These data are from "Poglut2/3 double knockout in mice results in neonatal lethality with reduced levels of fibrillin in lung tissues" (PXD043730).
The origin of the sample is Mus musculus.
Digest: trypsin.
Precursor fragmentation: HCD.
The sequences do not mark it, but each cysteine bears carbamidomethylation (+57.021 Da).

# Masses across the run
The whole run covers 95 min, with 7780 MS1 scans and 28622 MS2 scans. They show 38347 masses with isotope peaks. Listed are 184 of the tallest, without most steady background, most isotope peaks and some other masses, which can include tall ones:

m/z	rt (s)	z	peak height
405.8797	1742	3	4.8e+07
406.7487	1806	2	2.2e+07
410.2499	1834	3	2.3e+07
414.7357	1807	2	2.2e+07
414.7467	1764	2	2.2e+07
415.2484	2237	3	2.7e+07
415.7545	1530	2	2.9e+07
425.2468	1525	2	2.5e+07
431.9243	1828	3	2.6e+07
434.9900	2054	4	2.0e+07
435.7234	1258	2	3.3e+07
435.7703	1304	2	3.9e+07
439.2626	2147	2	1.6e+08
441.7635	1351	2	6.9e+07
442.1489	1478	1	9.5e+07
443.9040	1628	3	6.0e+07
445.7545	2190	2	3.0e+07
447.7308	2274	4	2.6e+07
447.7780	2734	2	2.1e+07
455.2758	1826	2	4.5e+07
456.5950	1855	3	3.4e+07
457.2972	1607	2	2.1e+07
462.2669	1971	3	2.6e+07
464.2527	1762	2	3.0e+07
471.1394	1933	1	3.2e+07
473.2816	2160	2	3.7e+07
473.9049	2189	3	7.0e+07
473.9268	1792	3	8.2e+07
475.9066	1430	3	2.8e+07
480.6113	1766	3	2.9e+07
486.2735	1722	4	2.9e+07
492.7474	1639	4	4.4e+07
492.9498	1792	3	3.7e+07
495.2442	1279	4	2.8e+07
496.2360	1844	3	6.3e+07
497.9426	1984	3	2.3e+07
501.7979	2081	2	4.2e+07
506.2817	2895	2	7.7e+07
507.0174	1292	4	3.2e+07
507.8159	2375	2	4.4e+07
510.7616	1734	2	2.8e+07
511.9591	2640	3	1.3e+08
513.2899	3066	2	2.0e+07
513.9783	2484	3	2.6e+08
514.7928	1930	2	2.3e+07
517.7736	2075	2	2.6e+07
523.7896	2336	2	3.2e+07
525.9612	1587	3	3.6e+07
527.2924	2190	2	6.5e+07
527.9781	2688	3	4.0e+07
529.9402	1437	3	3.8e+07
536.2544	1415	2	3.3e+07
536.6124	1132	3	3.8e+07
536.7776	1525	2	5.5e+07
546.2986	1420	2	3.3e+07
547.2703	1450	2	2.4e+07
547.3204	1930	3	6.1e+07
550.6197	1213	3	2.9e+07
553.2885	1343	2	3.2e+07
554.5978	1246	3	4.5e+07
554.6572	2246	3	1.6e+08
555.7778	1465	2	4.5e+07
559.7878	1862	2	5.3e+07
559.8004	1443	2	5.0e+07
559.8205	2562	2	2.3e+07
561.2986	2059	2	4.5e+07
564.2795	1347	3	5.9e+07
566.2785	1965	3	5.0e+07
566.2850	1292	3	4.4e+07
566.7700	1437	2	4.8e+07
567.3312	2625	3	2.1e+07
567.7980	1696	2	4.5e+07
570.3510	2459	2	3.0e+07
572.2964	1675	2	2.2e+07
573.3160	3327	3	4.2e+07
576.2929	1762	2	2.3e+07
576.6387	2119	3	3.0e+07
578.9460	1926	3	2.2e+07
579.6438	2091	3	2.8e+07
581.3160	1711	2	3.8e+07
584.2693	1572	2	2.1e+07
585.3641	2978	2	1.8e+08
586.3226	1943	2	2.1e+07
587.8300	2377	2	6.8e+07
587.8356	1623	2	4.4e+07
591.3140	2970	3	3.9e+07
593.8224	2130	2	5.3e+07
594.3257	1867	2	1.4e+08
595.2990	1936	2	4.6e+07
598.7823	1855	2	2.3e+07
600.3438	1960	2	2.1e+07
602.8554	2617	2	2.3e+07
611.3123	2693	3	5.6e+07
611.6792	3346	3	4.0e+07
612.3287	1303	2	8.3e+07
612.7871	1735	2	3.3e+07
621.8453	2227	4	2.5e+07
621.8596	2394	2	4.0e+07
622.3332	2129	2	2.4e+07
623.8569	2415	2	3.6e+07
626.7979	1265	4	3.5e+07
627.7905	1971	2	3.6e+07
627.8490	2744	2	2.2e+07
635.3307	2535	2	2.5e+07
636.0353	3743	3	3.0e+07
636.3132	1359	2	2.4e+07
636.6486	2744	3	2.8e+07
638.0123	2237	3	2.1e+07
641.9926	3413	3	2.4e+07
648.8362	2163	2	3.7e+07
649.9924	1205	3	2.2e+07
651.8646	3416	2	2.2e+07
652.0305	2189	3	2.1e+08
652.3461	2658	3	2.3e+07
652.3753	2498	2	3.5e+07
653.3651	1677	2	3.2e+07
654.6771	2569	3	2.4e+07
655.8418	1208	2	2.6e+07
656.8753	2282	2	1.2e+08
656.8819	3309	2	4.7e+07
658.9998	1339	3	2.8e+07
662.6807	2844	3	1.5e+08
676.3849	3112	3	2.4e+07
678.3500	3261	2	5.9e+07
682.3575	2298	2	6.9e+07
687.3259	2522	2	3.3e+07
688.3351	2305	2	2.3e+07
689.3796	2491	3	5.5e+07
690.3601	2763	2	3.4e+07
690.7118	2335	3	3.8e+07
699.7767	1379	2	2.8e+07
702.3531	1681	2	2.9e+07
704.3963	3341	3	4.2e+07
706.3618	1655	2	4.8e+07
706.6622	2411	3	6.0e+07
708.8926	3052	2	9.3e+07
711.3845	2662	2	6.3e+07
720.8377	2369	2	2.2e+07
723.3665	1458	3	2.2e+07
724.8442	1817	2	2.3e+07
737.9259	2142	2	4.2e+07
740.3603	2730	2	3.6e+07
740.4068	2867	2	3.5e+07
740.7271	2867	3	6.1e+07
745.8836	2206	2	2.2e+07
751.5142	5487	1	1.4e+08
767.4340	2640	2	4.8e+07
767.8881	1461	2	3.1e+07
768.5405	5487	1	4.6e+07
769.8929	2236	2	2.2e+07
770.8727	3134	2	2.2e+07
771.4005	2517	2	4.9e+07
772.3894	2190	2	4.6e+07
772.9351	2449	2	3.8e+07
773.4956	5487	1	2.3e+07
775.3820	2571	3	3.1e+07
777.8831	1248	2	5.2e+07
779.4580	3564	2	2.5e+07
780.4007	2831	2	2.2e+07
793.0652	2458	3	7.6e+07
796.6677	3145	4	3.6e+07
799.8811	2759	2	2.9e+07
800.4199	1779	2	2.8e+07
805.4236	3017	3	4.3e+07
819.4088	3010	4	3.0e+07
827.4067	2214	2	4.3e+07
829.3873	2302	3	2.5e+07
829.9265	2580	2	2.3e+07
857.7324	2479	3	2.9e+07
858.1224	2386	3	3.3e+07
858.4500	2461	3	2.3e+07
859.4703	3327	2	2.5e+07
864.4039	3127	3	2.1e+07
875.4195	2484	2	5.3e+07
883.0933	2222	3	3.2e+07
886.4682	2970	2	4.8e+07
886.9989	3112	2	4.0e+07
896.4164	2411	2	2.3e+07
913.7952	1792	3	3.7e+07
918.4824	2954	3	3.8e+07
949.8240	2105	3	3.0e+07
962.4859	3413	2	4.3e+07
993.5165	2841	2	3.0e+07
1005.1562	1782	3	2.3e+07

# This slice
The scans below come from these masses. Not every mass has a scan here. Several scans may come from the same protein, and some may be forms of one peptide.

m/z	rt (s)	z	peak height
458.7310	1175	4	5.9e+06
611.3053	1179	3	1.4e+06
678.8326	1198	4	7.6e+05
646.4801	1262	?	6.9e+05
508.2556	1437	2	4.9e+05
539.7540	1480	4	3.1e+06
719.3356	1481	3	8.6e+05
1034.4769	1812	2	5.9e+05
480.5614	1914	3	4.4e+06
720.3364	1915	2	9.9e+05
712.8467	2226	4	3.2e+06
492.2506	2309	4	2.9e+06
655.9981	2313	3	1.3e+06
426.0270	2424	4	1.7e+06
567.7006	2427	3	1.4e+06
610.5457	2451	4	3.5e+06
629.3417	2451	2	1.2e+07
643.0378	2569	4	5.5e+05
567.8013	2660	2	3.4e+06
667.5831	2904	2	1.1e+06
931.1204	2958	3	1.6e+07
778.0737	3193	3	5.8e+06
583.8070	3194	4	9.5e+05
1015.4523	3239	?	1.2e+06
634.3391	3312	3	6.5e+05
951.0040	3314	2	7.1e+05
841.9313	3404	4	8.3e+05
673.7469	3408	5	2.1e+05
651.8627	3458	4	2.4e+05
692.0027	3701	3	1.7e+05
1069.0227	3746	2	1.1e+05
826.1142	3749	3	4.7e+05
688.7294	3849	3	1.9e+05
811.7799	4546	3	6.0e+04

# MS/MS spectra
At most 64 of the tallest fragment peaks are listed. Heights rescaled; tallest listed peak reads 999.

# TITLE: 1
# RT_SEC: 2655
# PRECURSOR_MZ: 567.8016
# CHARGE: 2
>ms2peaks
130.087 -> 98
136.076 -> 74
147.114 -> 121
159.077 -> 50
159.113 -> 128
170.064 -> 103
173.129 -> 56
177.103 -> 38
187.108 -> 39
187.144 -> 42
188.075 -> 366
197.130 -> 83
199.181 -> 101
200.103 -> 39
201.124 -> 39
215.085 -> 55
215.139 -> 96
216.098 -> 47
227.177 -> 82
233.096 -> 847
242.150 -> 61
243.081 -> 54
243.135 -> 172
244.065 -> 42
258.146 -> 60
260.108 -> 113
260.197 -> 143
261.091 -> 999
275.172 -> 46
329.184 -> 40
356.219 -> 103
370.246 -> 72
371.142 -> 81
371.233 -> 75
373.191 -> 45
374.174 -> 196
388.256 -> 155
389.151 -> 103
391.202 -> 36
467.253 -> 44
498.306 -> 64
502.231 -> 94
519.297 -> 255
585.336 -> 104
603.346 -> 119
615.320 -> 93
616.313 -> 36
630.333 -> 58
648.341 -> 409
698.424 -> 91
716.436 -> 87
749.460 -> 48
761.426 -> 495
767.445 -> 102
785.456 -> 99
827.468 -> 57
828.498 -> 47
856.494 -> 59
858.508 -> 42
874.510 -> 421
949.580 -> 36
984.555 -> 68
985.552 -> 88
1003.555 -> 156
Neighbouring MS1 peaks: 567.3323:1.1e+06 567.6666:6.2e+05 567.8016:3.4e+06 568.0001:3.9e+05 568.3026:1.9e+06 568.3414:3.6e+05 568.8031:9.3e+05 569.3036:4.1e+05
Fragment assignments:
ion	m/z
b(2)	261.091
a(2)	233.096
y(6)	761.426
y(7)	874.510
y(5)	648.341
y(4)	519.297
b(3)	374.174
EI internal	243.135
y(8)	1003.555
y(3)	388.256
y(2)	260.197
y(1)	147.114
MQ internal	260.108
EIL internal	356.219
EMQ internal	389.151
IL-CO internal	199.181
y(1)-NH3	130.087
EI-CO internal	215.139
IL internal	227.177
EMQ-H2O internal	371.142
y(3)-NH3	371.233
y(3)-H2O	370.246
QL internal	242.150
y(7)-H2O	856.494
y(5)-H2O	630.333
b(2)-H2O	243.081
MQL internal	373.191
Assignment: MEILEMQLK
Confidence: very high
Source protein: Tropomyosin alpha-4 chain (Tpm4, Q6IRU2)
Probable second peptide in the scan: IRIDSLSAQLSQLQK, charge 3, m/z 567.33; its peaks: y(2) 275.172, b(4) 498.306, b(5) 585.336, y(5) 603.346, b(6) 698.424, y(6) 716.436, b(7) 785.456, b(9) 984.555

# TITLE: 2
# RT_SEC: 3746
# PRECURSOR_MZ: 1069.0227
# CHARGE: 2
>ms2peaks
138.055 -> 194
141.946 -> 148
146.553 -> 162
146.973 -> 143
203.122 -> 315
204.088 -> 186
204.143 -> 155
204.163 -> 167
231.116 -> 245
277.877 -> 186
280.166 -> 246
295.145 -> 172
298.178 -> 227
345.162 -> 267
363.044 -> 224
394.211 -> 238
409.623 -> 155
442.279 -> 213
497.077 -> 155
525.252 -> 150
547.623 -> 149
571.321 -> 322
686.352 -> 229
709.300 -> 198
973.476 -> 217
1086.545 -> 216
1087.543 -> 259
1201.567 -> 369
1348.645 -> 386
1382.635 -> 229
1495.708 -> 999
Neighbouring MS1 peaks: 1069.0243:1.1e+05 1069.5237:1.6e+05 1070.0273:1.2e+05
Fragment assignments:
ion	m/z
y(13)	1495.708
y(12)	1348.645
y(11)	1201.567
y(5)	571.321
a(2)	203.122
b(3)	345.162
y(10) iso1	1087.543
PTV-H2O internal	280.166
b(2)	231.116
VFF internal	394.211
y(6)	686.352
PTV internal	298.178
y(9)	973.476
y(10)	1086.545
y(4)	442.279
FF internal	295.145
b(5)-H2O	525.252
Assignment: MVNPTVFFDITADDEPLGR
Confidence: very high
Source protein: Peptidyl-prolyl cis-trans isomerase A (Ppia, P17742)

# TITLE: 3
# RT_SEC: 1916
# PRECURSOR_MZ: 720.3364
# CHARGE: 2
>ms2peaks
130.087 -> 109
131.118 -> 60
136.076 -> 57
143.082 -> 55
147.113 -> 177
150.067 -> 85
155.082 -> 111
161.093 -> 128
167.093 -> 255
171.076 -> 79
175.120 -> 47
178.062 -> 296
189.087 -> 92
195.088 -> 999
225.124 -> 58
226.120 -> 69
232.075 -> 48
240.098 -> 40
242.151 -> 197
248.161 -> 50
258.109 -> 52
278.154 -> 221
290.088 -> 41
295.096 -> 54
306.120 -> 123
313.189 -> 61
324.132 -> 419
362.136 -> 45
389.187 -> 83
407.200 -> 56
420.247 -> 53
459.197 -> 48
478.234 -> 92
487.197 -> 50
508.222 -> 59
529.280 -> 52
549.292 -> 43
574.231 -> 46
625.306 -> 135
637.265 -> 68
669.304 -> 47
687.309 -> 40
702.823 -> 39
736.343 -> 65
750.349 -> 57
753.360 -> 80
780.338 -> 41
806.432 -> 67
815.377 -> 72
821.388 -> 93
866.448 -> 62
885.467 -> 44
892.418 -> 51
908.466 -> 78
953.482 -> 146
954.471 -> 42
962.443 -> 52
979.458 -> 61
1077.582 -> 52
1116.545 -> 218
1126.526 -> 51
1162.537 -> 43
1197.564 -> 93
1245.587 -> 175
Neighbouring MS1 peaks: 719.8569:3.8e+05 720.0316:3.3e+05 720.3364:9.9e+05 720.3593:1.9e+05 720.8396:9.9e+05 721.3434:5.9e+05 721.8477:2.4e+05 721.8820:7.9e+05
Fragment assignments:
ion	m/z
b(2)	195.088
b(3)	324.132
a(2)	167.093
y(2)	278.154
y(9)	1116.545
IQ internal	242.151
y(1)	147.113
y(10)	1245.587
y(8)	953.482
y(5)	625.306
b(3)-H2O	306.120
y(1)-NH3	130.087
y(4)	478.234
y(3)-H2O	389.187
y(6)	753.360
b(7)	815.377
y(6)-NH3	736.343
y(7)	866.448
imm Y	136.076
y(3)	407.200
b(8)	962.443
b(4)	487.197
b(6)-H2O	669.304
b(5)	574.231
b(6)	687.309
Assignment: GHEYSIQFAEMK
Confidence: very high
Source protein: Tenascin (Tnc, Q80YX1)

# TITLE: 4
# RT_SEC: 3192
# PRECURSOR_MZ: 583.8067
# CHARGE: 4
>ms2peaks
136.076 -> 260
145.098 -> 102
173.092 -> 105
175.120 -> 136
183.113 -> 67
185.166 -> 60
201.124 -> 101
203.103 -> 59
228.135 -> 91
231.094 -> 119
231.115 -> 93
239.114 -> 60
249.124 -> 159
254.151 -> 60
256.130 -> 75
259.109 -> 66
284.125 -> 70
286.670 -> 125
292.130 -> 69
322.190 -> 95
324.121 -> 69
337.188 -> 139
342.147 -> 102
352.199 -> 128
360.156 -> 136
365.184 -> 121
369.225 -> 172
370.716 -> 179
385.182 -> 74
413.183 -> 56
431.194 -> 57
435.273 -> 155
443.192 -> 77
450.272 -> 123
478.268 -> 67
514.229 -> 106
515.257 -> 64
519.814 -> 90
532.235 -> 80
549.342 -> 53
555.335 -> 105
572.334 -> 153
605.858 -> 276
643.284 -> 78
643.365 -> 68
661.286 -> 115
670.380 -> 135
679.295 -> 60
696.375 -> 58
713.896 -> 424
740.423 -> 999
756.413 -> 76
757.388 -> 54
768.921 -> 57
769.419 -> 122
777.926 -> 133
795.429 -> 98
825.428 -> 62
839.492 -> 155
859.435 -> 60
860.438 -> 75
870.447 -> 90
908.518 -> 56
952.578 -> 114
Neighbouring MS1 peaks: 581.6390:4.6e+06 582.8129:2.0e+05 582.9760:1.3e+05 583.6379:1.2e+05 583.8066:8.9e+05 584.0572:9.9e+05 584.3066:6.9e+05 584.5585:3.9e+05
Fragment assignments:
ion	m/z
y(12)²⁺	713.896
y(10)²⁺	605.858
y(3)	369.225
a(2)	249.124
y(1)	175.120
b(3)-H2O	360.156
y(11)²⁺	670.380
y(13)²⁺	777.926
y(3)-NH3	352.199
y(13)-NH3²⁺	769.419
b(6)-H2O	661.286
y(9)²⁺	555.335
y(6)-NH3	795.429
y(8)²⁺	519.814
b(2)-H2O	259.109
b(6)	679.295
b(4)-H2O	431.194
y(13)-H2O²⁺	768.921
y(7)-NH3	908.518
Assignment: EFTATEVQSETALLTWRPPR
Confidence: high
Source protein: Tenascin (Tnc, Q80YX1)

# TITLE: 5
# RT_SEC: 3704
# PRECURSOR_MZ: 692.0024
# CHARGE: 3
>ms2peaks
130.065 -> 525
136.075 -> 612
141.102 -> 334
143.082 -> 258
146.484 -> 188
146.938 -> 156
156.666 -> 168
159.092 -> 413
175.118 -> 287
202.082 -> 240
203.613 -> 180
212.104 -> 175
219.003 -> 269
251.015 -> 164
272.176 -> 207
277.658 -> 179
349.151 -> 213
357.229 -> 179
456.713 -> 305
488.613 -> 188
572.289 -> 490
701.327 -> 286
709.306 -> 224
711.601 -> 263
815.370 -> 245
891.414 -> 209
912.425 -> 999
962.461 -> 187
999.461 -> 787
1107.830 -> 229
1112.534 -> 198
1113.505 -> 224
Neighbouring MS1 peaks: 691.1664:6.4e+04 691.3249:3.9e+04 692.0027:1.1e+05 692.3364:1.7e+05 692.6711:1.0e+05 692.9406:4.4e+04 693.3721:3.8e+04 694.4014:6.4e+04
Fragment assignments:
ion	m/z
y(7)	912.425
y(8)	999.461
imm Y	136.075
y(4)	572.289
imm W	159.092
y(7)²⁺	456.713
y(1)	175.118
y(5)	701.327
y(6)	815.370
SN internal	202.082
SNF internal	349.151
b(7)	891.414
a(2)	272.176
y(9)	1112.534
b(8)	962.461
PN internal	212.104
Assignment: LWSNFWGALSPNEYYAR
Confidence: very high
Source protein: Multifunctional procollagen lysine hydroxylase and glycosyltransferase LH3 (Plod3, Q9R0E1)

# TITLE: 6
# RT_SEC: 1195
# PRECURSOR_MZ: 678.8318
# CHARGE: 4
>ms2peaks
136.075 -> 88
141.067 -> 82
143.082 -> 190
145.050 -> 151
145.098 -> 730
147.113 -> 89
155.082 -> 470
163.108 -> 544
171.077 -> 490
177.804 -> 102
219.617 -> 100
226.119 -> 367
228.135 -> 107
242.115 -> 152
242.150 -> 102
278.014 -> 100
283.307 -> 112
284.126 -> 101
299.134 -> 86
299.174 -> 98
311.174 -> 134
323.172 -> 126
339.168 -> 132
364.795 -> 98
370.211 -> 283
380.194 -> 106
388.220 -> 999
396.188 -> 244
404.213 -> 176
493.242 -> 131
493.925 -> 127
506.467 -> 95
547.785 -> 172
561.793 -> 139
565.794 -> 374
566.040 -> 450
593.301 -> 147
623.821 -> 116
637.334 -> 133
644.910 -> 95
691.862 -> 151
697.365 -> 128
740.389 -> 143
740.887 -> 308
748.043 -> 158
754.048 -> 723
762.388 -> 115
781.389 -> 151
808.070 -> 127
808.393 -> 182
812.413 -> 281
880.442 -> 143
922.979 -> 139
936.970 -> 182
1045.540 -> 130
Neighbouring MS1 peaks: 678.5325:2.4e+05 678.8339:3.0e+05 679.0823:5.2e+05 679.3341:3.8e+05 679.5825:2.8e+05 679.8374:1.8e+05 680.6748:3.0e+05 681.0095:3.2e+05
Fragment assignments: none made
Assignment: no confident match

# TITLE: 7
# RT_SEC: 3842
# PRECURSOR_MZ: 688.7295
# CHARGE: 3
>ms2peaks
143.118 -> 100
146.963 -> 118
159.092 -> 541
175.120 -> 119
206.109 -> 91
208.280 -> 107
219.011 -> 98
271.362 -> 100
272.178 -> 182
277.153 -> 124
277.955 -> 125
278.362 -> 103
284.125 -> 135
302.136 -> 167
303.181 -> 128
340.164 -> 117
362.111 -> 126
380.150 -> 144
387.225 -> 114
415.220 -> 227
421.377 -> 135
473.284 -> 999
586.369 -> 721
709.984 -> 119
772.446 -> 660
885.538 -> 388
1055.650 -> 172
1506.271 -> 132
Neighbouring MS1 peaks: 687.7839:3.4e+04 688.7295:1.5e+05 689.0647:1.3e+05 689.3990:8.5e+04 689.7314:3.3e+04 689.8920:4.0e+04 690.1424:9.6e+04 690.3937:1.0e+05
Fragment assignments:
ion	m/z
y(4)	473.284
y(5)	586.369
y(6)	772.446
imm W	159.092
y(7)	885.538
b(4)	415.220
y(9)	1055.650
b(3)	302.136
b(3)-H2O	284.125
y(2)	303.181
y(1)	175.120
GPAN internal	340.164
a(4)	387.225
Assignment: VDSLVGVGPANGLLWIGLQR
Confidence: high
Source protein: Endosialin (Cd248, Q91V98)

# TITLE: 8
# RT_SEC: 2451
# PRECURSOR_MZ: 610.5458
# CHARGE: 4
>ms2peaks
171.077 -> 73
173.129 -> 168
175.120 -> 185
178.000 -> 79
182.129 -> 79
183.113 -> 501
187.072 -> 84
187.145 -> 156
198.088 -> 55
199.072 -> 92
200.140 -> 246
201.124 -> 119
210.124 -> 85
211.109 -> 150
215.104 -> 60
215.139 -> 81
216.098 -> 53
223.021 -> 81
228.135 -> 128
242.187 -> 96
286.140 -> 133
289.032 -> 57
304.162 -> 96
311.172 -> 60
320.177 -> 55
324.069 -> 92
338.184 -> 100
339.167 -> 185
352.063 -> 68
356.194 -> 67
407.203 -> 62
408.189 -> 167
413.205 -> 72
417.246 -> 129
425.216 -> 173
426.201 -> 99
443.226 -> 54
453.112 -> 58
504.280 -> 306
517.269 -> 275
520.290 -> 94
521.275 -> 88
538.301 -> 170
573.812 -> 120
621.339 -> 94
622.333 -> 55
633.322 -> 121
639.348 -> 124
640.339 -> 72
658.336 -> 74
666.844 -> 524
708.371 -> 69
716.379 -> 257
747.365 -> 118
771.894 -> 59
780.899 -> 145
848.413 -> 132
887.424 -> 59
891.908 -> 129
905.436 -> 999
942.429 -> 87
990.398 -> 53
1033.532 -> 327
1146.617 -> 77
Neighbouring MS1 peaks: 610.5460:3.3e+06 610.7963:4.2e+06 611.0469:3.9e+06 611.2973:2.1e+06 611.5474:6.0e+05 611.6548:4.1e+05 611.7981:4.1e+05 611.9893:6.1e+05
Fragment assignments: none made
Assignment: no confident match

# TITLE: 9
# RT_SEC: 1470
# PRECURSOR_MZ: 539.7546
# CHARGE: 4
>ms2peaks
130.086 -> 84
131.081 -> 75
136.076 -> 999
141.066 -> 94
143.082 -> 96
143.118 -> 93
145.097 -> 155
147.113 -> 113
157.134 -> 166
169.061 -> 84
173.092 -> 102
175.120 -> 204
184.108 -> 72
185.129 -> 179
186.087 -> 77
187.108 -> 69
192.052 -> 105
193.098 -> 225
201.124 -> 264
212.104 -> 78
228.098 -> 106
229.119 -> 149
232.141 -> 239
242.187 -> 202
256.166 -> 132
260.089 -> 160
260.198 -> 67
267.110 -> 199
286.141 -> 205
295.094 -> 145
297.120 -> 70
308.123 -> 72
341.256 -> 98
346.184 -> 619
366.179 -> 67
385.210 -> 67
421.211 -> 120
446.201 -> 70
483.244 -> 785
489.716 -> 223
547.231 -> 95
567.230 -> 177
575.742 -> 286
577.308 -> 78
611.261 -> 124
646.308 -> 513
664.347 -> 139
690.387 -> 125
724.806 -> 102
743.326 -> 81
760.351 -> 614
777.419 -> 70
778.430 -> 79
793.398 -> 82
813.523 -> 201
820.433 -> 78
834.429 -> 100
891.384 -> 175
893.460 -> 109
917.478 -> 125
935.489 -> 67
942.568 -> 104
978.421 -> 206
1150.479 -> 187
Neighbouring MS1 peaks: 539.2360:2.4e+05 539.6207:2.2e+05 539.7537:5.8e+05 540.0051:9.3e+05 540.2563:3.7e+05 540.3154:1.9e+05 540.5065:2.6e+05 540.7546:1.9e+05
Fragment assignments:
ion	m/z
imm Y	136.076
y(4)	483.244
y(3)	346.184
y(6)	760.351
y(5)	646.308
y(10)²⁺	575.742
VE-CO internal	201.124
y(2)	232.141
y(8)²⁺	489.716
y(8)	978.421
VEG internal	286.141
y(1)	175.120
b(2)	242.187
y(10)	1150.479
y(10)-NH3²⁺	567.230
y(7)	891.384
GDS internal	260.089
TA-CO internal	145.097
VE internal	229.119
b(9)-H2O	917.478
b(6)	690.387
y(11)²⁺	611.261
y(14)-H2O²⁺	724.806
TA internal	173.092
b(8)	834.429
b(3)	341.256
y(9)²⁺	547.231
y(6)-NH3	743.326
GYS internal	308.123
b(7)	777.419
y(7)²⁺	446.201
b(9)	935.489
Assignment: LKVEGYSGTAGDSMNYHNGR
Confidence: very high
Source protein: Tenascin (Tnc, Q80YX1)
Probable second peptide in the scan: HEVININLK, charge 2, m/z 540.32; its peaks: y(1) 147.113, y(2) 260.198, b(2) 267.110, b(3) 366.179, y(7) 813.523, b(7) 820.433, y(8) 942.568

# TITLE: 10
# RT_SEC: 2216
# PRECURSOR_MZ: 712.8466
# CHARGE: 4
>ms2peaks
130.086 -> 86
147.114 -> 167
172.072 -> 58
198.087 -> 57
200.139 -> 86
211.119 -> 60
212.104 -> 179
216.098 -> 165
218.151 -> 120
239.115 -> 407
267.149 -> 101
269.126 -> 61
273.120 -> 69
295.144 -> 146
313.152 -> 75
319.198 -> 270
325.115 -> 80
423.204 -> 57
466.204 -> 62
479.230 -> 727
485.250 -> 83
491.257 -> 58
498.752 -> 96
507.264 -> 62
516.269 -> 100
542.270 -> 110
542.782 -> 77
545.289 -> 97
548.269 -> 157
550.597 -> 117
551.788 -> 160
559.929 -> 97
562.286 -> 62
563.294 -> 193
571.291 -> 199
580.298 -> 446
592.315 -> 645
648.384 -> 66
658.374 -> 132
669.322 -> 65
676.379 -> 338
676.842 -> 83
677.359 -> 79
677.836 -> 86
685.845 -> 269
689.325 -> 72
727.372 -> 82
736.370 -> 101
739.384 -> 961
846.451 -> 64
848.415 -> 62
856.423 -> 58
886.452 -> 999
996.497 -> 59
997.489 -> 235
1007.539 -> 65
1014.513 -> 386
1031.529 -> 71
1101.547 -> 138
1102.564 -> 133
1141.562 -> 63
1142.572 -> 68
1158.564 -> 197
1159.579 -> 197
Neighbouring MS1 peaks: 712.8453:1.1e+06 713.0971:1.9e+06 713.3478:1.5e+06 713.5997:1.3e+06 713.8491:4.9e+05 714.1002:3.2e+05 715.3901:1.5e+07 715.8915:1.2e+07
Fragment assignments: none made
Assignment: unassigned

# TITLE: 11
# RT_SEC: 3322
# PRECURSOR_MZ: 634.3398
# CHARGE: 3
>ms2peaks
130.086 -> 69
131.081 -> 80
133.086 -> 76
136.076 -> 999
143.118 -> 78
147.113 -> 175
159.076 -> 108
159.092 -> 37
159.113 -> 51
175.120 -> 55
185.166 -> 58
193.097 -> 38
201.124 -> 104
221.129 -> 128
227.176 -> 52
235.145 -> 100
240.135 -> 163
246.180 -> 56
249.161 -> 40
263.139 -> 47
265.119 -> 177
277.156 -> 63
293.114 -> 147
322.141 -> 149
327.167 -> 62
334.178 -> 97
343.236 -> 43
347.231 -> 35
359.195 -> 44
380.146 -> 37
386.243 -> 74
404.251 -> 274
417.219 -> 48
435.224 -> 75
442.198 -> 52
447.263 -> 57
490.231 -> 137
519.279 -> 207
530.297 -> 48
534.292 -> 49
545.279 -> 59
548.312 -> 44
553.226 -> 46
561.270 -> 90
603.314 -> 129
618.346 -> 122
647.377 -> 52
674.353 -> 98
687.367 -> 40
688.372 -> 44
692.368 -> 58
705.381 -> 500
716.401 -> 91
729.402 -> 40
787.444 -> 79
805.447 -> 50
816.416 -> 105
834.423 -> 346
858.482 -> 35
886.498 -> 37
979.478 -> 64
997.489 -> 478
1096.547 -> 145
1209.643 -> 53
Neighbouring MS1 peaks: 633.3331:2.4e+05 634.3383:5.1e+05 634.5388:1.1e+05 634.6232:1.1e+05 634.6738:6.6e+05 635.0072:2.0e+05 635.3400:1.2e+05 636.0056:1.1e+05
Fragment assignments:
ion	m/z
imm Y	136.076
y(7)	705.381
y(9)	997.489
y(8)	834.423
y(4)	404.251
y(5)	519.279
YE-CO internal	265.119
y(1)	147.113
b(3)-H2O	240.135
TGY internal	322.141
YE internal	293.114
y(10)	1096.547
y(6)	618.346
b(2)	159.076
y(8)-H2O	816.416
VT internal	201.124
VY-CO internal	235.145
b(7)-H2O	674.353
GYL internal	334.178
b(6)-H2O	561.270
a(2)	131.081
b(8)-H2O	787.444
TGYL internal	435.224
y(4)-H2O	386.243
y(1)-NH3	130.086
y(9)-H2O	979.478
YL internal	277.156
b(7)	692.368
GYLL internal	447.263
y(2)	246.180
y(11)	1209.643
LL internal	227.176
b(8)	805.447
VY internal	263.139
b(4)	359.195
y(7)-H2O	687.367
YL-CO internal	249.161
YES internal	380.146
b(9)-H2O	886.498
y(3)	347.231
Assignment: ASVTGYLLVYESVDGTVK
Confidence: very high
Source protein: Tenascin (Tnc, Q80YX1)

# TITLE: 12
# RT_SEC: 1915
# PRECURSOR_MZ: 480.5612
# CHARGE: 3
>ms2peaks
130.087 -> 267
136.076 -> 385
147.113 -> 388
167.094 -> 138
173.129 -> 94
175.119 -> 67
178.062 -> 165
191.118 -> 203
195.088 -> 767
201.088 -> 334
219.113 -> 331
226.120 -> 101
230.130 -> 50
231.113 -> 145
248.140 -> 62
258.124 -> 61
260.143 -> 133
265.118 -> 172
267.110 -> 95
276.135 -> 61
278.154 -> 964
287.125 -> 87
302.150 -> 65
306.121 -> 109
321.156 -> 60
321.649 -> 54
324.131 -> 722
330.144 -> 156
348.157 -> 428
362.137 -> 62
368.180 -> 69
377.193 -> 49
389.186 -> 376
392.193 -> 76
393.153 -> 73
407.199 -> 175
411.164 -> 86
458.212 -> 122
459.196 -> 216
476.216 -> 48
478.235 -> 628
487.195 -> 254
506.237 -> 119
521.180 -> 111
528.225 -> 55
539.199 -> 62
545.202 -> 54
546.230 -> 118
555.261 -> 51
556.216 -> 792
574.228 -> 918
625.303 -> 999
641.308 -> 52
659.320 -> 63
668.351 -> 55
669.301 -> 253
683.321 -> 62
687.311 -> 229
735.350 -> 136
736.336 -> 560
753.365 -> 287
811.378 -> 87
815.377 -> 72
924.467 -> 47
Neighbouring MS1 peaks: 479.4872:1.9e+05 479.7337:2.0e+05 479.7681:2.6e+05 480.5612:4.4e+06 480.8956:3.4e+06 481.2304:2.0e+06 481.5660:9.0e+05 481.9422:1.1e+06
Same neutral mass as scan 3, at another charge and at about the same time. Shared peaks include that scan's b(6), b(7), y(1), y(2), y(3), y(4), y(5) and y(6).
Fragment assignments:
ion	m/z
y(5)	625.303
y(2)	278.154
b(5)	574.228
b(5)-H2O	556.216
b(2)	195.088
b(3)	324.131
y(4)	478.235
y(6)-NH3	736.336
FAE internal	348.157
y(1)	147.113
imm Y	136.076
y(3)-H2O	389.186
AE internal	201.088
FA internal	219.113
y(6)	753.365
y(1)-NH3	130.087
b(4)	487.195
b(6)-H2O	669.301
b(6)	687.311
FA-CO internal	191.118
y(3)	407.199
FAE-H2O internal	330.144
a(2)	167.094
y(6)-H2O	735.350
y(2)-H2O	260.143
a(5)	546.230
b(3)-H2O	306.121
HE internal	267.110
b(7)	815.377
y(6)-H2O²⁺	368.180
a(6)	659.320
QF-CO internal	248.140
QF internal	276.135
QFAE internal	476.216
Assignment: GHEYSIQFAEMK
Confidence: very high
Source protein: Tenascin (Tnc, Q80YX1)

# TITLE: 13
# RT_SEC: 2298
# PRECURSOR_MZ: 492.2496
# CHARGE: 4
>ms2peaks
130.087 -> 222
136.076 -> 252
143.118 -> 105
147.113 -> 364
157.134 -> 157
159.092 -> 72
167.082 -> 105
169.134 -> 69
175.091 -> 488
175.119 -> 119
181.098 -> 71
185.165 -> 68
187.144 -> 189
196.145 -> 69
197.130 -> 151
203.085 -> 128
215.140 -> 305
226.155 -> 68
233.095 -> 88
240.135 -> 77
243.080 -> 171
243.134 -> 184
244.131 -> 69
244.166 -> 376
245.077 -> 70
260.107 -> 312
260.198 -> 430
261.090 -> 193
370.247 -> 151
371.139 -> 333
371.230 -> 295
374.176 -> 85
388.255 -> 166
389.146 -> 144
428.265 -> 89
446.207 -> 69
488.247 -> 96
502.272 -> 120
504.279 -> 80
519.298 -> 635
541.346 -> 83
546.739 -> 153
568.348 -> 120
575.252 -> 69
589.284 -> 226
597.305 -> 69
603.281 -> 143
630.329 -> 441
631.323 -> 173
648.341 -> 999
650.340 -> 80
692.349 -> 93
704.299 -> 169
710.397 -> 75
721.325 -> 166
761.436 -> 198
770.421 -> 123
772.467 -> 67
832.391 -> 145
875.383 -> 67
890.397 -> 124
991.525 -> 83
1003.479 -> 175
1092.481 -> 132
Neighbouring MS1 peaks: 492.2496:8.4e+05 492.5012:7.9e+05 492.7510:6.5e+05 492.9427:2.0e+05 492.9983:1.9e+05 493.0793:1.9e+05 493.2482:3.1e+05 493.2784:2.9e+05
Compared with scan 1, this peptide measures about 831.38 Da heavier. The peaks in common include that scan's y(1), y(2), y(3), y(4) and y(5). Moved by the same mass: scan 1's b(2) to 1092.481 (b(9) here).
Fragment assignments:
ion	m/z
y(5)	648.341
y(4)	519.298
a(2)	175.091
y(5)-H2O	630.329
y(2)	260.198
y(1)	147.113
MQ internal	260.107
EI-CO internal	215.140
y(3)-NH3	371.230
y(1)-NH3	130.087
ME internal	261.090
EI internal	243.134
ME-H2O internal	243.080
b(6)	704.299
y(3)	388.255
b(9)²⁺	546.739
y(3)-H2O	370.247
b(7)	832.391
b(10)²⁺	603.281
b(9)	1092.481
b(2)	203.085
KMEI internal	502.272
ME-CO internal	233.095
MEI internal	374.176
DE internal	245.077
b(4)	446.207
KD internal	244.131
b(5)	575.252
Assignment: AMKDEEKMEILEMQLK
Confidence: very high
Source protein: Tropomyosin alpha-4 chain (Tpm4, Q6IRU2)

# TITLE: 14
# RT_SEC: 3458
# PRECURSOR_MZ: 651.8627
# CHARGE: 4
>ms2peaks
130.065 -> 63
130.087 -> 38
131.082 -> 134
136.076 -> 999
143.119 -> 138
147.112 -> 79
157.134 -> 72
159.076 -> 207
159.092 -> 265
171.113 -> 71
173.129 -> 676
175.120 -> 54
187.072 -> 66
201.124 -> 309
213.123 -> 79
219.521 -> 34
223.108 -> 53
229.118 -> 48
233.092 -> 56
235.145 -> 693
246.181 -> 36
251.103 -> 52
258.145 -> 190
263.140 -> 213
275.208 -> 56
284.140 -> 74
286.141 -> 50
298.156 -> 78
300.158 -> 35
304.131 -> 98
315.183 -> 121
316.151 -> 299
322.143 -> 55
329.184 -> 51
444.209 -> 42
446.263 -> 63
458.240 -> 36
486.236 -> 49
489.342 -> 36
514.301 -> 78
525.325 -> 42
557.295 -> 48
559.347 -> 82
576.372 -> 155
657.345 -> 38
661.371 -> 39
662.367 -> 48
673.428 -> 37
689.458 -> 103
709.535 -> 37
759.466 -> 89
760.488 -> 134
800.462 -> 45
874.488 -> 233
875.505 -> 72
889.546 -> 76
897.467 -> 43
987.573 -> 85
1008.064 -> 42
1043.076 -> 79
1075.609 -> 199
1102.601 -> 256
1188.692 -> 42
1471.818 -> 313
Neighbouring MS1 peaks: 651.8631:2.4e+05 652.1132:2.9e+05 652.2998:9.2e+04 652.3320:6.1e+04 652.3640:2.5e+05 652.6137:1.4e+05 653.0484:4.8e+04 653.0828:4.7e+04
Fragment assignments:
ion	m/z
imm Y	136.076
a(2)	235.145
y(13)	1471.818
imm W	159.092
b(2)	263.140
SA internal	159.076
y(10)	1075.609
SAV internal	258.145
y(5)	576.372
AV-CO internal	143.119
y(7)	760.488
SA-CO internal	131.082
WK internal	315.183
y(6)	689.458
YSA-H2O internal	304.131
y(5)-NH3	559.347
y(1)	147.112
y(18)²⁺	1043.076
y(8)	889.546
PW internal	284.140
AV internal	171.113
AD internal	187.072
y(2)	275.208
YS-H2O internal	233.092
YSA internal	322.143
YS-CO internal	223.108
YS internal	251.103
SAVA internal	329.184
VAD internal	286.141
ADLW internal	486.236
DL internal	229.118
y(14)²⁺	800.462
y(11)	1188.692
y(1)-NH3	130.087
y(4)	489.342
ADL internal	300.158
Assignment: VYSAVADLWKPWLGEEAISTLKK
Confidence: very high
Source protein: Cyclic GMP-AMP phosphodiesterase SMPDL3A (Smpdl3a, P70158)
Probable second peptide in the scan: SLDLDSIIAEVK, charge 2, m/z 651.87; its peaks: b(2) 201.124, y(2) 246.181, b(3) 316.151, y(4) 446.263, y(7) 759.466, y(8) 874.488, y(9) 987.573, y(10) 1102.601

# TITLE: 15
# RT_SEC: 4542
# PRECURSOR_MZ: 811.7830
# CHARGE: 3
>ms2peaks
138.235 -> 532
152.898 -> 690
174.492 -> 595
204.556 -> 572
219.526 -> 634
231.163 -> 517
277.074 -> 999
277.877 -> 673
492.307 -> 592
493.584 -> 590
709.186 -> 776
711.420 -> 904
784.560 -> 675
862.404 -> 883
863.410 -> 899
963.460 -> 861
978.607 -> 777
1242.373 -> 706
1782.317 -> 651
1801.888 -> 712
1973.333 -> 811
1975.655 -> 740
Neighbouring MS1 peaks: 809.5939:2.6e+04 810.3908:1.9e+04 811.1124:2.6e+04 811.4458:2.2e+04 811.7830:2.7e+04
Fragment assignments: none made
Assignment: no confident match

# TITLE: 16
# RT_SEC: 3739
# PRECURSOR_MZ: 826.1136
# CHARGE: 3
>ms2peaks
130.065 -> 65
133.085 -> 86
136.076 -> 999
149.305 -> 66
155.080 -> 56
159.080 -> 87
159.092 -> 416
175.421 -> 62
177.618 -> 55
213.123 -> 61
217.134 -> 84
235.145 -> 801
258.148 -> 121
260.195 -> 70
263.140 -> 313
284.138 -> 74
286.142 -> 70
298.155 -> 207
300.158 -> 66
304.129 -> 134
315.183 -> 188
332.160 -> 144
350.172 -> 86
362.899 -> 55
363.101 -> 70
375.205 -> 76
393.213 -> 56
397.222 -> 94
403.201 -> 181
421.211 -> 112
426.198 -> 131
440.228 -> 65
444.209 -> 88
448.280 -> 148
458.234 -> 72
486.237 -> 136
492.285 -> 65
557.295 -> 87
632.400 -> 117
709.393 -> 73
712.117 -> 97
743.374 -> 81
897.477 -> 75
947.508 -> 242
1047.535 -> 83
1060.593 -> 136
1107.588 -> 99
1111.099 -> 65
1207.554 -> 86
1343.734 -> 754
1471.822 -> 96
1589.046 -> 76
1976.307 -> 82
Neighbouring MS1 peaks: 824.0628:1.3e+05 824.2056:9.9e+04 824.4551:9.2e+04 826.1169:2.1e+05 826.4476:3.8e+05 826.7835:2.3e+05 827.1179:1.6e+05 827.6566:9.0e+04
Relative to scan 14, this peptide measures about 128.10 Da lighter. Shared peaks include that scan's b(2). Moved by the same mass: scan 14's y(5) to 448.280 (y(4) here), y(7) to 632.400 (y(6) here), y(10) to 947.508 (y(9) here), y(11) to 1060.593 (y(10) here), y(13) to 1343.734 (y(12) here).
Fragment assignments:
ion	m/z
imm Y	136.076
a(2)	235.145
y(12)	1343.734
imm W	159.092
b(2)	263.140
y(9)	947.508
WK internal	315.183
b(4)-H2O	403.201
y(4)	448.280
b(3)-H2O	332.160
y(10)	1060.593
ADLW internal	486.237
SAV internal	258.148
y(6)	632.400
b(4)	421.211
y(20)²⁺	1107.588
y(13)	1471.822
PWL internal	397.222
b(3)	350.172
y(2)	260.195
VAD internal	286.142
ADL internal	300.158
a(4)	393.213
Assignment: VYSAVADLWKPWLGEEAISTLK
Confidence: high
Source protein: Cyclic GMP-AMP phosphodiesterase SMPDL3A (Smpdl3a, P70158)

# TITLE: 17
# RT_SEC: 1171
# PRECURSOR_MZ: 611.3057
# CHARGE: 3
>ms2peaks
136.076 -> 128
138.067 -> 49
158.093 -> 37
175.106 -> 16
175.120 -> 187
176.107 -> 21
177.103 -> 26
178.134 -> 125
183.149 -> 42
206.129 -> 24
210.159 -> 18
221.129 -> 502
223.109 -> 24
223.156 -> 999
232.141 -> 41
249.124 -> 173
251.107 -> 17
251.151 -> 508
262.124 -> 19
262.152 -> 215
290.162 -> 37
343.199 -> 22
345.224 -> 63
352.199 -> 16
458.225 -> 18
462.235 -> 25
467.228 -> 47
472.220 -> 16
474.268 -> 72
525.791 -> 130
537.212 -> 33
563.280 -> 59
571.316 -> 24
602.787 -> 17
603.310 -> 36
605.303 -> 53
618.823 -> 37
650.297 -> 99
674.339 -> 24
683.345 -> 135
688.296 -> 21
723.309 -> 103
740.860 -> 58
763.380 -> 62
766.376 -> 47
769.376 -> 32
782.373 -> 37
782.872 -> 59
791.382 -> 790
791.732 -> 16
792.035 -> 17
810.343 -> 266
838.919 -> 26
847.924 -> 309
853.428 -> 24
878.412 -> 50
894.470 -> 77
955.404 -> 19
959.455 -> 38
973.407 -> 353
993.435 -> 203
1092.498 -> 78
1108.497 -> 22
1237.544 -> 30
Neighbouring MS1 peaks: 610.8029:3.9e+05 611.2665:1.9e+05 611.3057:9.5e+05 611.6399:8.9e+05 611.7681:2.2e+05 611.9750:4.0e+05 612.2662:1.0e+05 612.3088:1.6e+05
Fragment assignments:
ion	m/z
a(2)	223.156
y(13)²⁺	791.382
b(2)	251.151
y(14)²⁺	847.924
y(1)	175.120
y(11)²⁺	683.345
y(8)²⁺	525.791
imm Y	136.076
y(7)	894.470
y(4)	474.268
y(3)	345.224
y(13)-NH3²⁺	782.872
y(12)²⁺	740.860
precursor-H2O³⁺	605.303
b(4)	467.228
y(6)	766.376
y(1)-NH3	158.093
y(13)-H2O²⁺	782.373
y(10)²⁺	618.823
y(5)	603.310
y(14)-H2O²⁺	838.919
y(11)-H2O²⁺	674.339
EADR internal	472.220
b(3)	352.199
Assignment: HITDEADRKYEEVAR
Confidence: very high
Source protein: Tropomyosin alpha-4 chain (Tpm4, Q6IRU2)
Probable second peptide in the scan: TFYSCTTEGR, charge 2, m/z 611.27; its peaks: y(2) 232.141, b(2) 249.124, y(4) 462.235, y(5) 563.280, y(6) 723.309, y(7) 810.343, y(8) 973.407

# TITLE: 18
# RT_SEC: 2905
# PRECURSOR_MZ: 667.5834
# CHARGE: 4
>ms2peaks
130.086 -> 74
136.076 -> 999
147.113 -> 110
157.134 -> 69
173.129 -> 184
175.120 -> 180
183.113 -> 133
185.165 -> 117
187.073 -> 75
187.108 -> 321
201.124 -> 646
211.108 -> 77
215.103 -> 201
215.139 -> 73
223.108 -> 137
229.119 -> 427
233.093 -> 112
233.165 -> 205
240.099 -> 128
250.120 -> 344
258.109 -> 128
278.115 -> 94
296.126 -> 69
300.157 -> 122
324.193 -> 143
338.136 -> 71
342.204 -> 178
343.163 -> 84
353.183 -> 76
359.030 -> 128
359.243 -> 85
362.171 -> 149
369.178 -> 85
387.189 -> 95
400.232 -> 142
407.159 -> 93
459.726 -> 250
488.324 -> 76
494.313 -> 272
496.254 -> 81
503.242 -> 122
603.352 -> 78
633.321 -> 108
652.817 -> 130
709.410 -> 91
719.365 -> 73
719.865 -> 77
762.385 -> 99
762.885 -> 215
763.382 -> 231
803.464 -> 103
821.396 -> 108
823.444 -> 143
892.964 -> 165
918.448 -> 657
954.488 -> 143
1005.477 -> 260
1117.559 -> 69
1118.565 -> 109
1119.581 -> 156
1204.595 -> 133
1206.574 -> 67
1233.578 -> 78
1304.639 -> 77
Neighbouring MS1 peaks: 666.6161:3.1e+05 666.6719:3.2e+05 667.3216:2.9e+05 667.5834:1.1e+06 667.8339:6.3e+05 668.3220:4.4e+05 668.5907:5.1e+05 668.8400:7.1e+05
Fragment assignments:
ion	m/z
imm Y	136.076
y(8)	918.448
a(2)	201.124
b(2)	229.119
y(9)	1005.477
y(8)²⁺	459.726
y(1)	175.120
b(3)	342.204
b(3)-H2O	324.193
y(12)²⁺	652.817
y(9)²⁺	503.242
LAD internal	300.157
y(10)	1118.565
y(7)	821.396
y(5)	633.321
SLAD internal	387.189
VGPD internal	369.178
y(4)	496.254
y(11)	1233.578
b(2)-H2O	211.108
y(12)	1304.639
AD internal	187.073
SYS internal	338.136
Assignment: EVIVGPDTTSYSLADLSPSTHYSAR selected as M+1
Confidence: high
Source protein: Tenascin (Tnc, Q80YX1)

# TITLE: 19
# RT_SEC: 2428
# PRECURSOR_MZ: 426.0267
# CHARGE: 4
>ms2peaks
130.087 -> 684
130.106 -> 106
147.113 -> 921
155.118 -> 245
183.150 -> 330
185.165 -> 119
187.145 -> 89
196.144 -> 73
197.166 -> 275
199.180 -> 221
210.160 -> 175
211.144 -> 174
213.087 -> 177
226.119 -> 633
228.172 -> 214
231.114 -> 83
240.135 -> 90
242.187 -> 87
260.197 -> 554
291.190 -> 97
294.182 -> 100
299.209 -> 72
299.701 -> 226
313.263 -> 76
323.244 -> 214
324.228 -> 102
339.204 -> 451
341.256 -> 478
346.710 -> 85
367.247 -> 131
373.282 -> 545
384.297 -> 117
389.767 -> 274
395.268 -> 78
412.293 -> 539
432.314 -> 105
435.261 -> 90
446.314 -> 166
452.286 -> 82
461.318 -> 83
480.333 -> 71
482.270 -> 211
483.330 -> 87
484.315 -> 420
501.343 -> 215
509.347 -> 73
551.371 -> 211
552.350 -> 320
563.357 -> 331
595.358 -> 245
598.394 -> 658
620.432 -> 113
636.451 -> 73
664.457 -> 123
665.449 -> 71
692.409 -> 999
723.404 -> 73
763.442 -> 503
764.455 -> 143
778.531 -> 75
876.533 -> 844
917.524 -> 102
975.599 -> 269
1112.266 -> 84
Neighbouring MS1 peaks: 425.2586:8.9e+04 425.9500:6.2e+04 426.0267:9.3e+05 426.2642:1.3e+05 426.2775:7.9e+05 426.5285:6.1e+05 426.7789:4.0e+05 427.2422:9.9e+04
Fragment assignments:
ion	m/z
PLRLPD internal	692.409
y(1)	147.113
y(1)-NH3	130.087
y(5)	598.394
PQ internal	226.119
y(2)	260.197
y(3)	373.282
b(4)	412.293
b(3)	341.256
PQI internal	339.204
y(4)-NH3	484.315
b(10)²⁺	552.350
b(7)²⁺	389.767
y(5)²⁺	299.701
y(4)	501.343
b(2)	228.172
b(3)-H2O	323.244
RLPD internal	482.270
PD internal	213.087
b(2)-H2O	210.160
b(2)-NH3	211.144
b(8)²⁺	446.314
PLR internal	367.247
a(4)	384.297
b(3)-NH3	324.228
y(5)-NH3²⁺	291.190
y(3)²⁺	187.145
y(2)-H2O	242.187
y(4)-H2O	483.330
PQIL internal	452.286
b(4)-NH3	395.268
a(3)	313.263
b(7)	778.531
b(5)	509.347
PLRL internal	480.333
Assignment: KVIAPLRLPDPQILK
Confidence: very high
Source protein: Progranulin (Grn, P28798)

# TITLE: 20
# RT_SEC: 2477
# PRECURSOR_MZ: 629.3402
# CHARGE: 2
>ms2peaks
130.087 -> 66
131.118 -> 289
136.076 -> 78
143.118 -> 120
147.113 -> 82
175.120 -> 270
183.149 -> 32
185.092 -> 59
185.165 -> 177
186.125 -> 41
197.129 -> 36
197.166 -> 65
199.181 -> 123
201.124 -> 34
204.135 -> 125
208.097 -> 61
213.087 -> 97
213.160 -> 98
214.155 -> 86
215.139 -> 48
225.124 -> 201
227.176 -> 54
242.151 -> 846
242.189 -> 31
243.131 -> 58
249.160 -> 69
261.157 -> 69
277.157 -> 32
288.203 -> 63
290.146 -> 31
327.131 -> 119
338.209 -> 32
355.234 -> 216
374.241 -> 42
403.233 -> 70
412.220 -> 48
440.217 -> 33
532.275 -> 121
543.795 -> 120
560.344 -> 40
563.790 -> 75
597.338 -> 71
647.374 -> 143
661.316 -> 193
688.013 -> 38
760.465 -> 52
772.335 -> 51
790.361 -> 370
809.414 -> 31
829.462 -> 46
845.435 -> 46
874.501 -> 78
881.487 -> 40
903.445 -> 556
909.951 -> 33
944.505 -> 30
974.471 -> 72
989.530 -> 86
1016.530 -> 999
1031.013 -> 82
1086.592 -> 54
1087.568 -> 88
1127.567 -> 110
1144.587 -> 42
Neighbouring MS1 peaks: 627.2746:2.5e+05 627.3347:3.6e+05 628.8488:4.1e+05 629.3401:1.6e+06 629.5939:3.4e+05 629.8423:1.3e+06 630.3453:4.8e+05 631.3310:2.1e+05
Fragment assignments:
ion	m/z
y(8)	1016.530
b(2)	242.151
y(7)	903.445
y(6)	790.361
y(1)	175.120
b(3)	355.234
b(2)-NH3	225.124
y(5)	661.316
LL-CO internal	199.181
y(4)	532.275
y(9)-NH3	1127.567
a(2)	214.155
y(9)-H2O²⁺	563.790
y(3)	403.233
LL internal	227.176
y(9)	1144.587
b(3)-NH3	338.209
y(2)	290.146
Assignment: IQLLEEELDR
Confidence: very high
Source protein: Tropomyosin alpha-4 chain (Tpm4, Q6IRU2)

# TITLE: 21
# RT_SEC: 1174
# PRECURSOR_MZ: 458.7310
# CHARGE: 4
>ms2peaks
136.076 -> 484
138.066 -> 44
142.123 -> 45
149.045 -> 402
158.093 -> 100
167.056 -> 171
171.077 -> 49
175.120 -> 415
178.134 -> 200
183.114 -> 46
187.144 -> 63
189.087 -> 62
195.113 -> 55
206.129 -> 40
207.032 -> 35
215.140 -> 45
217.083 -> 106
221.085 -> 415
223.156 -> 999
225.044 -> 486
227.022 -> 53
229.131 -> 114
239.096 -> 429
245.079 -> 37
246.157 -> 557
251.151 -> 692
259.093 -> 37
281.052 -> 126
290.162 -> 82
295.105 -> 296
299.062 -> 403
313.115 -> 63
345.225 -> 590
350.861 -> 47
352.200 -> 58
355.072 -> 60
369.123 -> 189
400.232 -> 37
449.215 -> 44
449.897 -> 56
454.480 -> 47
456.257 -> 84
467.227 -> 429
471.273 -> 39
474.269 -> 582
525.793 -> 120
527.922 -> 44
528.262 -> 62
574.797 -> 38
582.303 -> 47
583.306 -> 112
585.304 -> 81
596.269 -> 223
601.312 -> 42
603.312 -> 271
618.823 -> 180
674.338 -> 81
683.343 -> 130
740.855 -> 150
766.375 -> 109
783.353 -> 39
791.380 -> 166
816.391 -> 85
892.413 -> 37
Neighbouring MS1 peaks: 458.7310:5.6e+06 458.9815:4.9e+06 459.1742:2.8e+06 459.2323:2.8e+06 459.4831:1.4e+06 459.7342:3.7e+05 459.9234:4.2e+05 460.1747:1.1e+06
The same neutral mass as scan 17, at another charge and at about the same time. The peaks in common include scan 17's y(4), y(5), y(6), y(8)²⁺, y(10)²⁺, y(11)²⁺, y(12)²⁺ and y(13)²⁺.
Fragment assignments:
ion	m/z
a(2)	223.156
b(2)	251.151
y(3)	345.225
y(4)	474.269
y(2)	246.157
imm Y	136.076
b(4)	467.227
y(1)	175.120
y(5)	603.312
b(5)	596.269
y(10)²⁺	618.823
y(13)²⁺	791.380
y(12)²⁺	740.855
y(11)²⁺	683.343
y(8)²⁺	525.793
y(2)-NH3	229.131
y(9)²⁺	583.306
y(6)	766.375
TD internal	217.083
y(1)-NH3	158.093
y(4)-H2O	456.257
y(11)-H2O²⁺	674.338
y(5)-H2O	585.304
IT-CO internal	187.144
TD-CO internal	189.087
y(13)³⁺ iso1	528.262
b(3)	352.200
y(8)³⁺	350.861
IT internal	215.140
y(13)³⁺	527.922
b(4)-H2O	449.215
EE internal	259.093
DE internal	245.079
DRK internal	400.232
Assignment: HITDEADRKYEEVAR
Confidence: very high
Source protein: Tropomyosin alpha-4 chain (Tpm4, Q6IRU2)

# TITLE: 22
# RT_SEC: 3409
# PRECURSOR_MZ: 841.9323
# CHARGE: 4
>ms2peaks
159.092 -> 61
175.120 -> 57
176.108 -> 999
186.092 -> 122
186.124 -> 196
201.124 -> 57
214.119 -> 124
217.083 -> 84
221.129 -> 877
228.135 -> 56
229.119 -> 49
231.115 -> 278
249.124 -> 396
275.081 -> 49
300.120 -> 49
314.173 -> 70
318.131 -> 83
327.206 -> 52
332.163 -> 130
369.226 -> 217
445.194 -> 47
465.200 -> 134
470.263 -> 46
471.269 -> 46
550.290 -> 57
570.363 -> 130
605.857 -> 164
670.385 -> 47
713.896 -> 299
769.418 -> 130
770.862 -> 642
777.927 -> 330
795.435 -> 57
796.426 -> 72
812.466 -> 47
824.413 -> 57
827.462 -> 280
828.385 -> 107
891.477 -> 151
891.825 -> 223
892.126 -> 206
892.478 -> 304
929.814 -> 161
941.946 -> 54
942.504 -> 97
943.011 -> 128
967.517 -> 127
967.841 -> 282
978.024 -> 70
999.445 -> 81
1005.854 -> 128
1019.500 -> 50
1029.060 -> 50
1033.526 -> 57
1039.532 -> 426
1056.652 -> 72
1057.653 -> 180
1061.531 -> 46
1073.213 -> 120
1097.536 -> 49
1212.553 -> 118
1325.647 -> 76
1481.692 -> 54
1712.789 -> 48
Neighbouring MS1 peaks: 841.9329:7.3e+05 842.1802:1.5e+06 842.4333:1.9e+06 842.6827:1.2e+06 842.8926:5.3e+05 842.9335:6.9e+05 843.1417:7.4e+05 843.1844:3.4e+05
Relative to scan 4, this peptide measures about 1032.50 Da heavier. Recurring here: scan 4's y(1), y(3), y(10)²⁺, y(11)²⁺, y(12)²⁺ and y(13)²⁺.
Fragment assignments:
ion	m/z
a(2)	221.129
y(27)³⁺	1039.532
b(2)	249.124
y(13)²⁺	777.927
y(12)²⁺	713.896
y(14)²⁺	827.462
b(2)-H2O	231.115
y(3)	369.226
y(10)²⁺	605.857
y(24)³⁺	929.814
y(23)³⁺	891.477
b(4)	465.200
b(3)-H2O	332.163
y(13)-NH3²⁺	769.418
y(26)³⁺	1005.854
y(16)²⁺ iso1	943.011
y(25)³⁺	967.517
y(28)³⁺	1073.213
y(16)²⁺	942.504
TD internal	217.083
TTD internal	318.131
y(17)²⁺	978.024
imm W	159.092
y(6)-NH3	795.435
y(1)	175.120
DL-CO internal	201.124
VQ internal	228.135
b(13)	1481.692
DL internal	229.119
DSP internal	300.120
y(6)	812.466
TDLD internal	445.194
y(11)²⁺	670.385
Assignment: FTTDLDSPREFTATEVQSETALLTWRPPR
Confidence: very high
Source protein: Tenascin (Tnc, Q80YX1)

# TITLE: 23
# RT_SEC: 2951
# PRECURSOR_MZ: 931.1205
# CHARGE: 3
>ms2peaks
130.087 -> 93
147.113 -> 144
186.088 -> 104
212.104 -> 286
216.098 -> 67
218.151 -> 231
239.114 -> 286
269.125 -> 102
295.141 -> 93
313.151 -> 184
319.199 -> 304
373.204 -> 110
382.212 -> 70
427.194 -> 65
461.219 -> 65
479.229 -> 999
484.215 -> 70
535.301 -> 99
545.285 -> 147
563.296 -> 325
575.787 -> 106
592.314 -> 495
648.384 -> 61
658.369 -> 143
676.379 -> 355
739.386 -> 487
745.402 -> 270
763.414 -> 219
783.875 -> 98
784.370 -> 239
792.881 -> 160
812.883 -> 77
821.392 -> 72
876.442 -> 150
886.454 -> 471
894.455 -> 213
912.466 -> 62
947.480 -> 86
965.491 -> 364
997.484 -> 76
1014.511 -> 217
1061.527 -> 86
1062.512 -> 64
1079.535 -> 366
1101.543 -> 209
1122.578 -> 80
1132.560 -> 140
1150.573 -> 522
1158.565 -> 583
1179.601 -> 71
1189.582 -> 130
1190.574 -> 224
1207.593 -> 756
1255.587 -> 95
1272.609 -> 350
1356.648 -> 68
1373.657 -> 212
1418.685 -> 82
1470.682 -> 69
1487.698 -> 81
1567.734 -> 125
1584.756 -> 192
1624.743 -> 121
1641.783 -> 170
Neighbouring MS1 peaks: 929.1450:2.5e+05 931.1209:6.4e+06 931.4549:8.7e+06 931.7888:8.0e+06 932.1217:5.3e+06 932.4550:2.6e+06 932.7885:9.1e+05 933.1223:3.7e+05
Fragment assignments:
ion	m/z
y(4)	479.229
b(13)	1207.593
y(10)	1158.565
b(12)	1150.573
y(5)	592.314
y(6)	739.386
y(7)	886.454
b(11)	1079.535
b(10)	965.491
b(7)	676.379
y(11)	1272.609
b(6)	563.296
y(3)	319.199
PN internal	212.104
b(2)	239.114
b(8)-H2O	745.402
y(14)-NH3²⁺	784.370
y(2)	218.151
b(13)-NH3	1190.574
b(8)	763.414
y(8)	1014.511
b(9)	894.455
y(12)	1373.657
y(9)	1101.543
y(14)	1584.756
PNT internal	313.151
y(15)	1641.783
y(14)²⁺	792.881
b(9)-H2O	876.442
b(6)-H2O	545.285
y(1)	147.113
b(7)-H2O	658.369
b(12)-H2O	1132.560
b(13)-H2O	1189.582
y(14)-NH3	1567.734
y(15)-NH3	1624.743
b(8)-H2O²⁺	373.204
b(12)²⁺	575.787
AN internal	186.088
GPN internal	269.125
a(6)	535.301
y(14)-H2O²⁺	783.875
y(11)-NH3	1255.587
y(1)-NH3	130.087
PNT-H2O internal	295.141
b(10)-H2O	947.480
b(11)-H2O	1061.527
b(15)	1418.685
y(13)	1487.698
a(12)	1122.578
y(15)-NH3²⁺	812.883
y(8)-NH3	997.484
y(15)²⁺	821.392
a(13)	1179.601
PNTNG internal	484.215
b(8)²⁺	382.212
y(13)-NH3	1470.682
NT internal	216.098
PNTN internal	427.194
y(4)-H2O	461.219
b(11)-NH3	1062.512
a(7)	648.384
Assignment: HTGPGILSMANAGPNTNGSQFFICTAK
Confidence: very high
Source protein: Peptidyl-prolyl cis-trans isomerase A (Ppia, P17742)

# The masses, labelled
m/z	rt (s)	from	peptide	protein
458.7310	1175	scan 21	HITDEADRKYEEVAR	Tpm4
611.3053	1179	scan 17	HITDEADRKYEEVAR	Tpm4
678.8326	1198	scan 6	unlabelled	-
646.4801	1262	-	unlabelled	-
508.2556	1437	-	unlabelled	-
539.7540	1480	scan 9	LKVEGYSGTAGDSMNYHNGR	Tnc
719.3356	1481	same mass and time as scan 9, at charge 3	LKVEGYSGTAGDSMNYHNGR	Tnc
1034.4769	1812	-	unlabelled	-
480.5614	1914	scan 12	GHEYSIQFAEMK	Tnc
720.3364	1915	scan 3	GHEYSIQFAEMK	Tnc
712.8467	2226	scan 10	unlabelled	-
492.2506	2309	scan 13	AMKDEEKMEILEMQLK	Tpm4
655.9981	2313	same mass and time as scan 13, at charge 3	AMKDEEKMEILEMQLK	Tpm4
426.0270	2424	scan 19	KVIAPLRLPDPQILK	Grn
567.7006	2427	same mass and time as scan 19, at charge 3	KVIAPLRLPDPQILK	Grn
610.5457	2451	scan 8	unlabelled	-
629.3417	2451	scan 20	IQLLEEELDR	Tpm4
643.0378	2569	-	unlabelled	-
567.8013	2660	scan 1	MEILEMQLK	Tpm4
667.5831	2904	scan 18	EVIVGPDTTSYSLADLSPSTHYSAR selected as M+1	Tnc
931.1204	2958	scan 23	HTGPGILSMANAGPNTNGSQFFICTAK	Ppia
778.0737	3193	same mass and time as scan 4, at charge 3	EFTATEVQSETALLTWRPPR	Tnc
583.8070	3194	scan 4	EFTATEVQSETALLTWRPPR	Tnc
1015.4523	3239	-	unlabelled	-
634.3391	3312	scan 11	ASVTGYLLVYESVDGTVK	Tnc
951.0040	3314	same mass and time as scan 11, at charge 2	ASVTGYLLVYESVDGTVK	Tnc
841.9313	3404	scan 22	FTTDLDSPREFTATEVQSETALLTWRPPR	Tnc
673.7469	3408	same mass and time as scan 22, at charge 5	FTTDLDSPREFTATEVQSETALLTWRPPR	Tnc
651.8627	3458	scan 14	VYSAVADLWKPWLGEEAISTLKK	Smpdl3a
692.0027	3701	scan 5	LWSNFWGALSPNEYYAR	Plod3
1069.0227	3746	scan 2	MVNPTVFFDITADDEPLGR	Ppia
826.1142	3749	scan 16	VYSAVADLWKPWLGEEAISTLK	Smpdl3a
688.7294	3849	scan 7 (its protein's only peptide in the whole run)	VDSLVGVGPANGLLWIGLQR	Cd248 (rests on one peptide)
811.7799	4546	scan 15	unlabelled	-

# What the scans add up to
- Scans 1, 13, 17, 20 and 21: 4 peptides of Tropomyosin alpha-4 chain (Tpm4, Q6IRU2). These scans cover residues 56-65, 98-113 and 117-131 of its 248 residues.
- Scans 2 and 23: 2 peptides of Peptidyl-prolyl cis-trans isomerase A (Ppia, P17742). These scans cover residues 1-19 and 92-118 of its 164 residues.
- Scans 3, 4, 9, 11, 12, 18 and 22: 6 peptides of Tenascin (Tnc, Q80YX1). These scans cover residues 1792-1863, 2010-2029 and 2083-2094 of its 2110 residues.
- Scans 14 and 16: 2 peptides of Cyclic GMP-AMP phosphodiesterase SMPDL3A (Smpdl3a, P70158). These scans cover residues 164-186 of its 445 residues.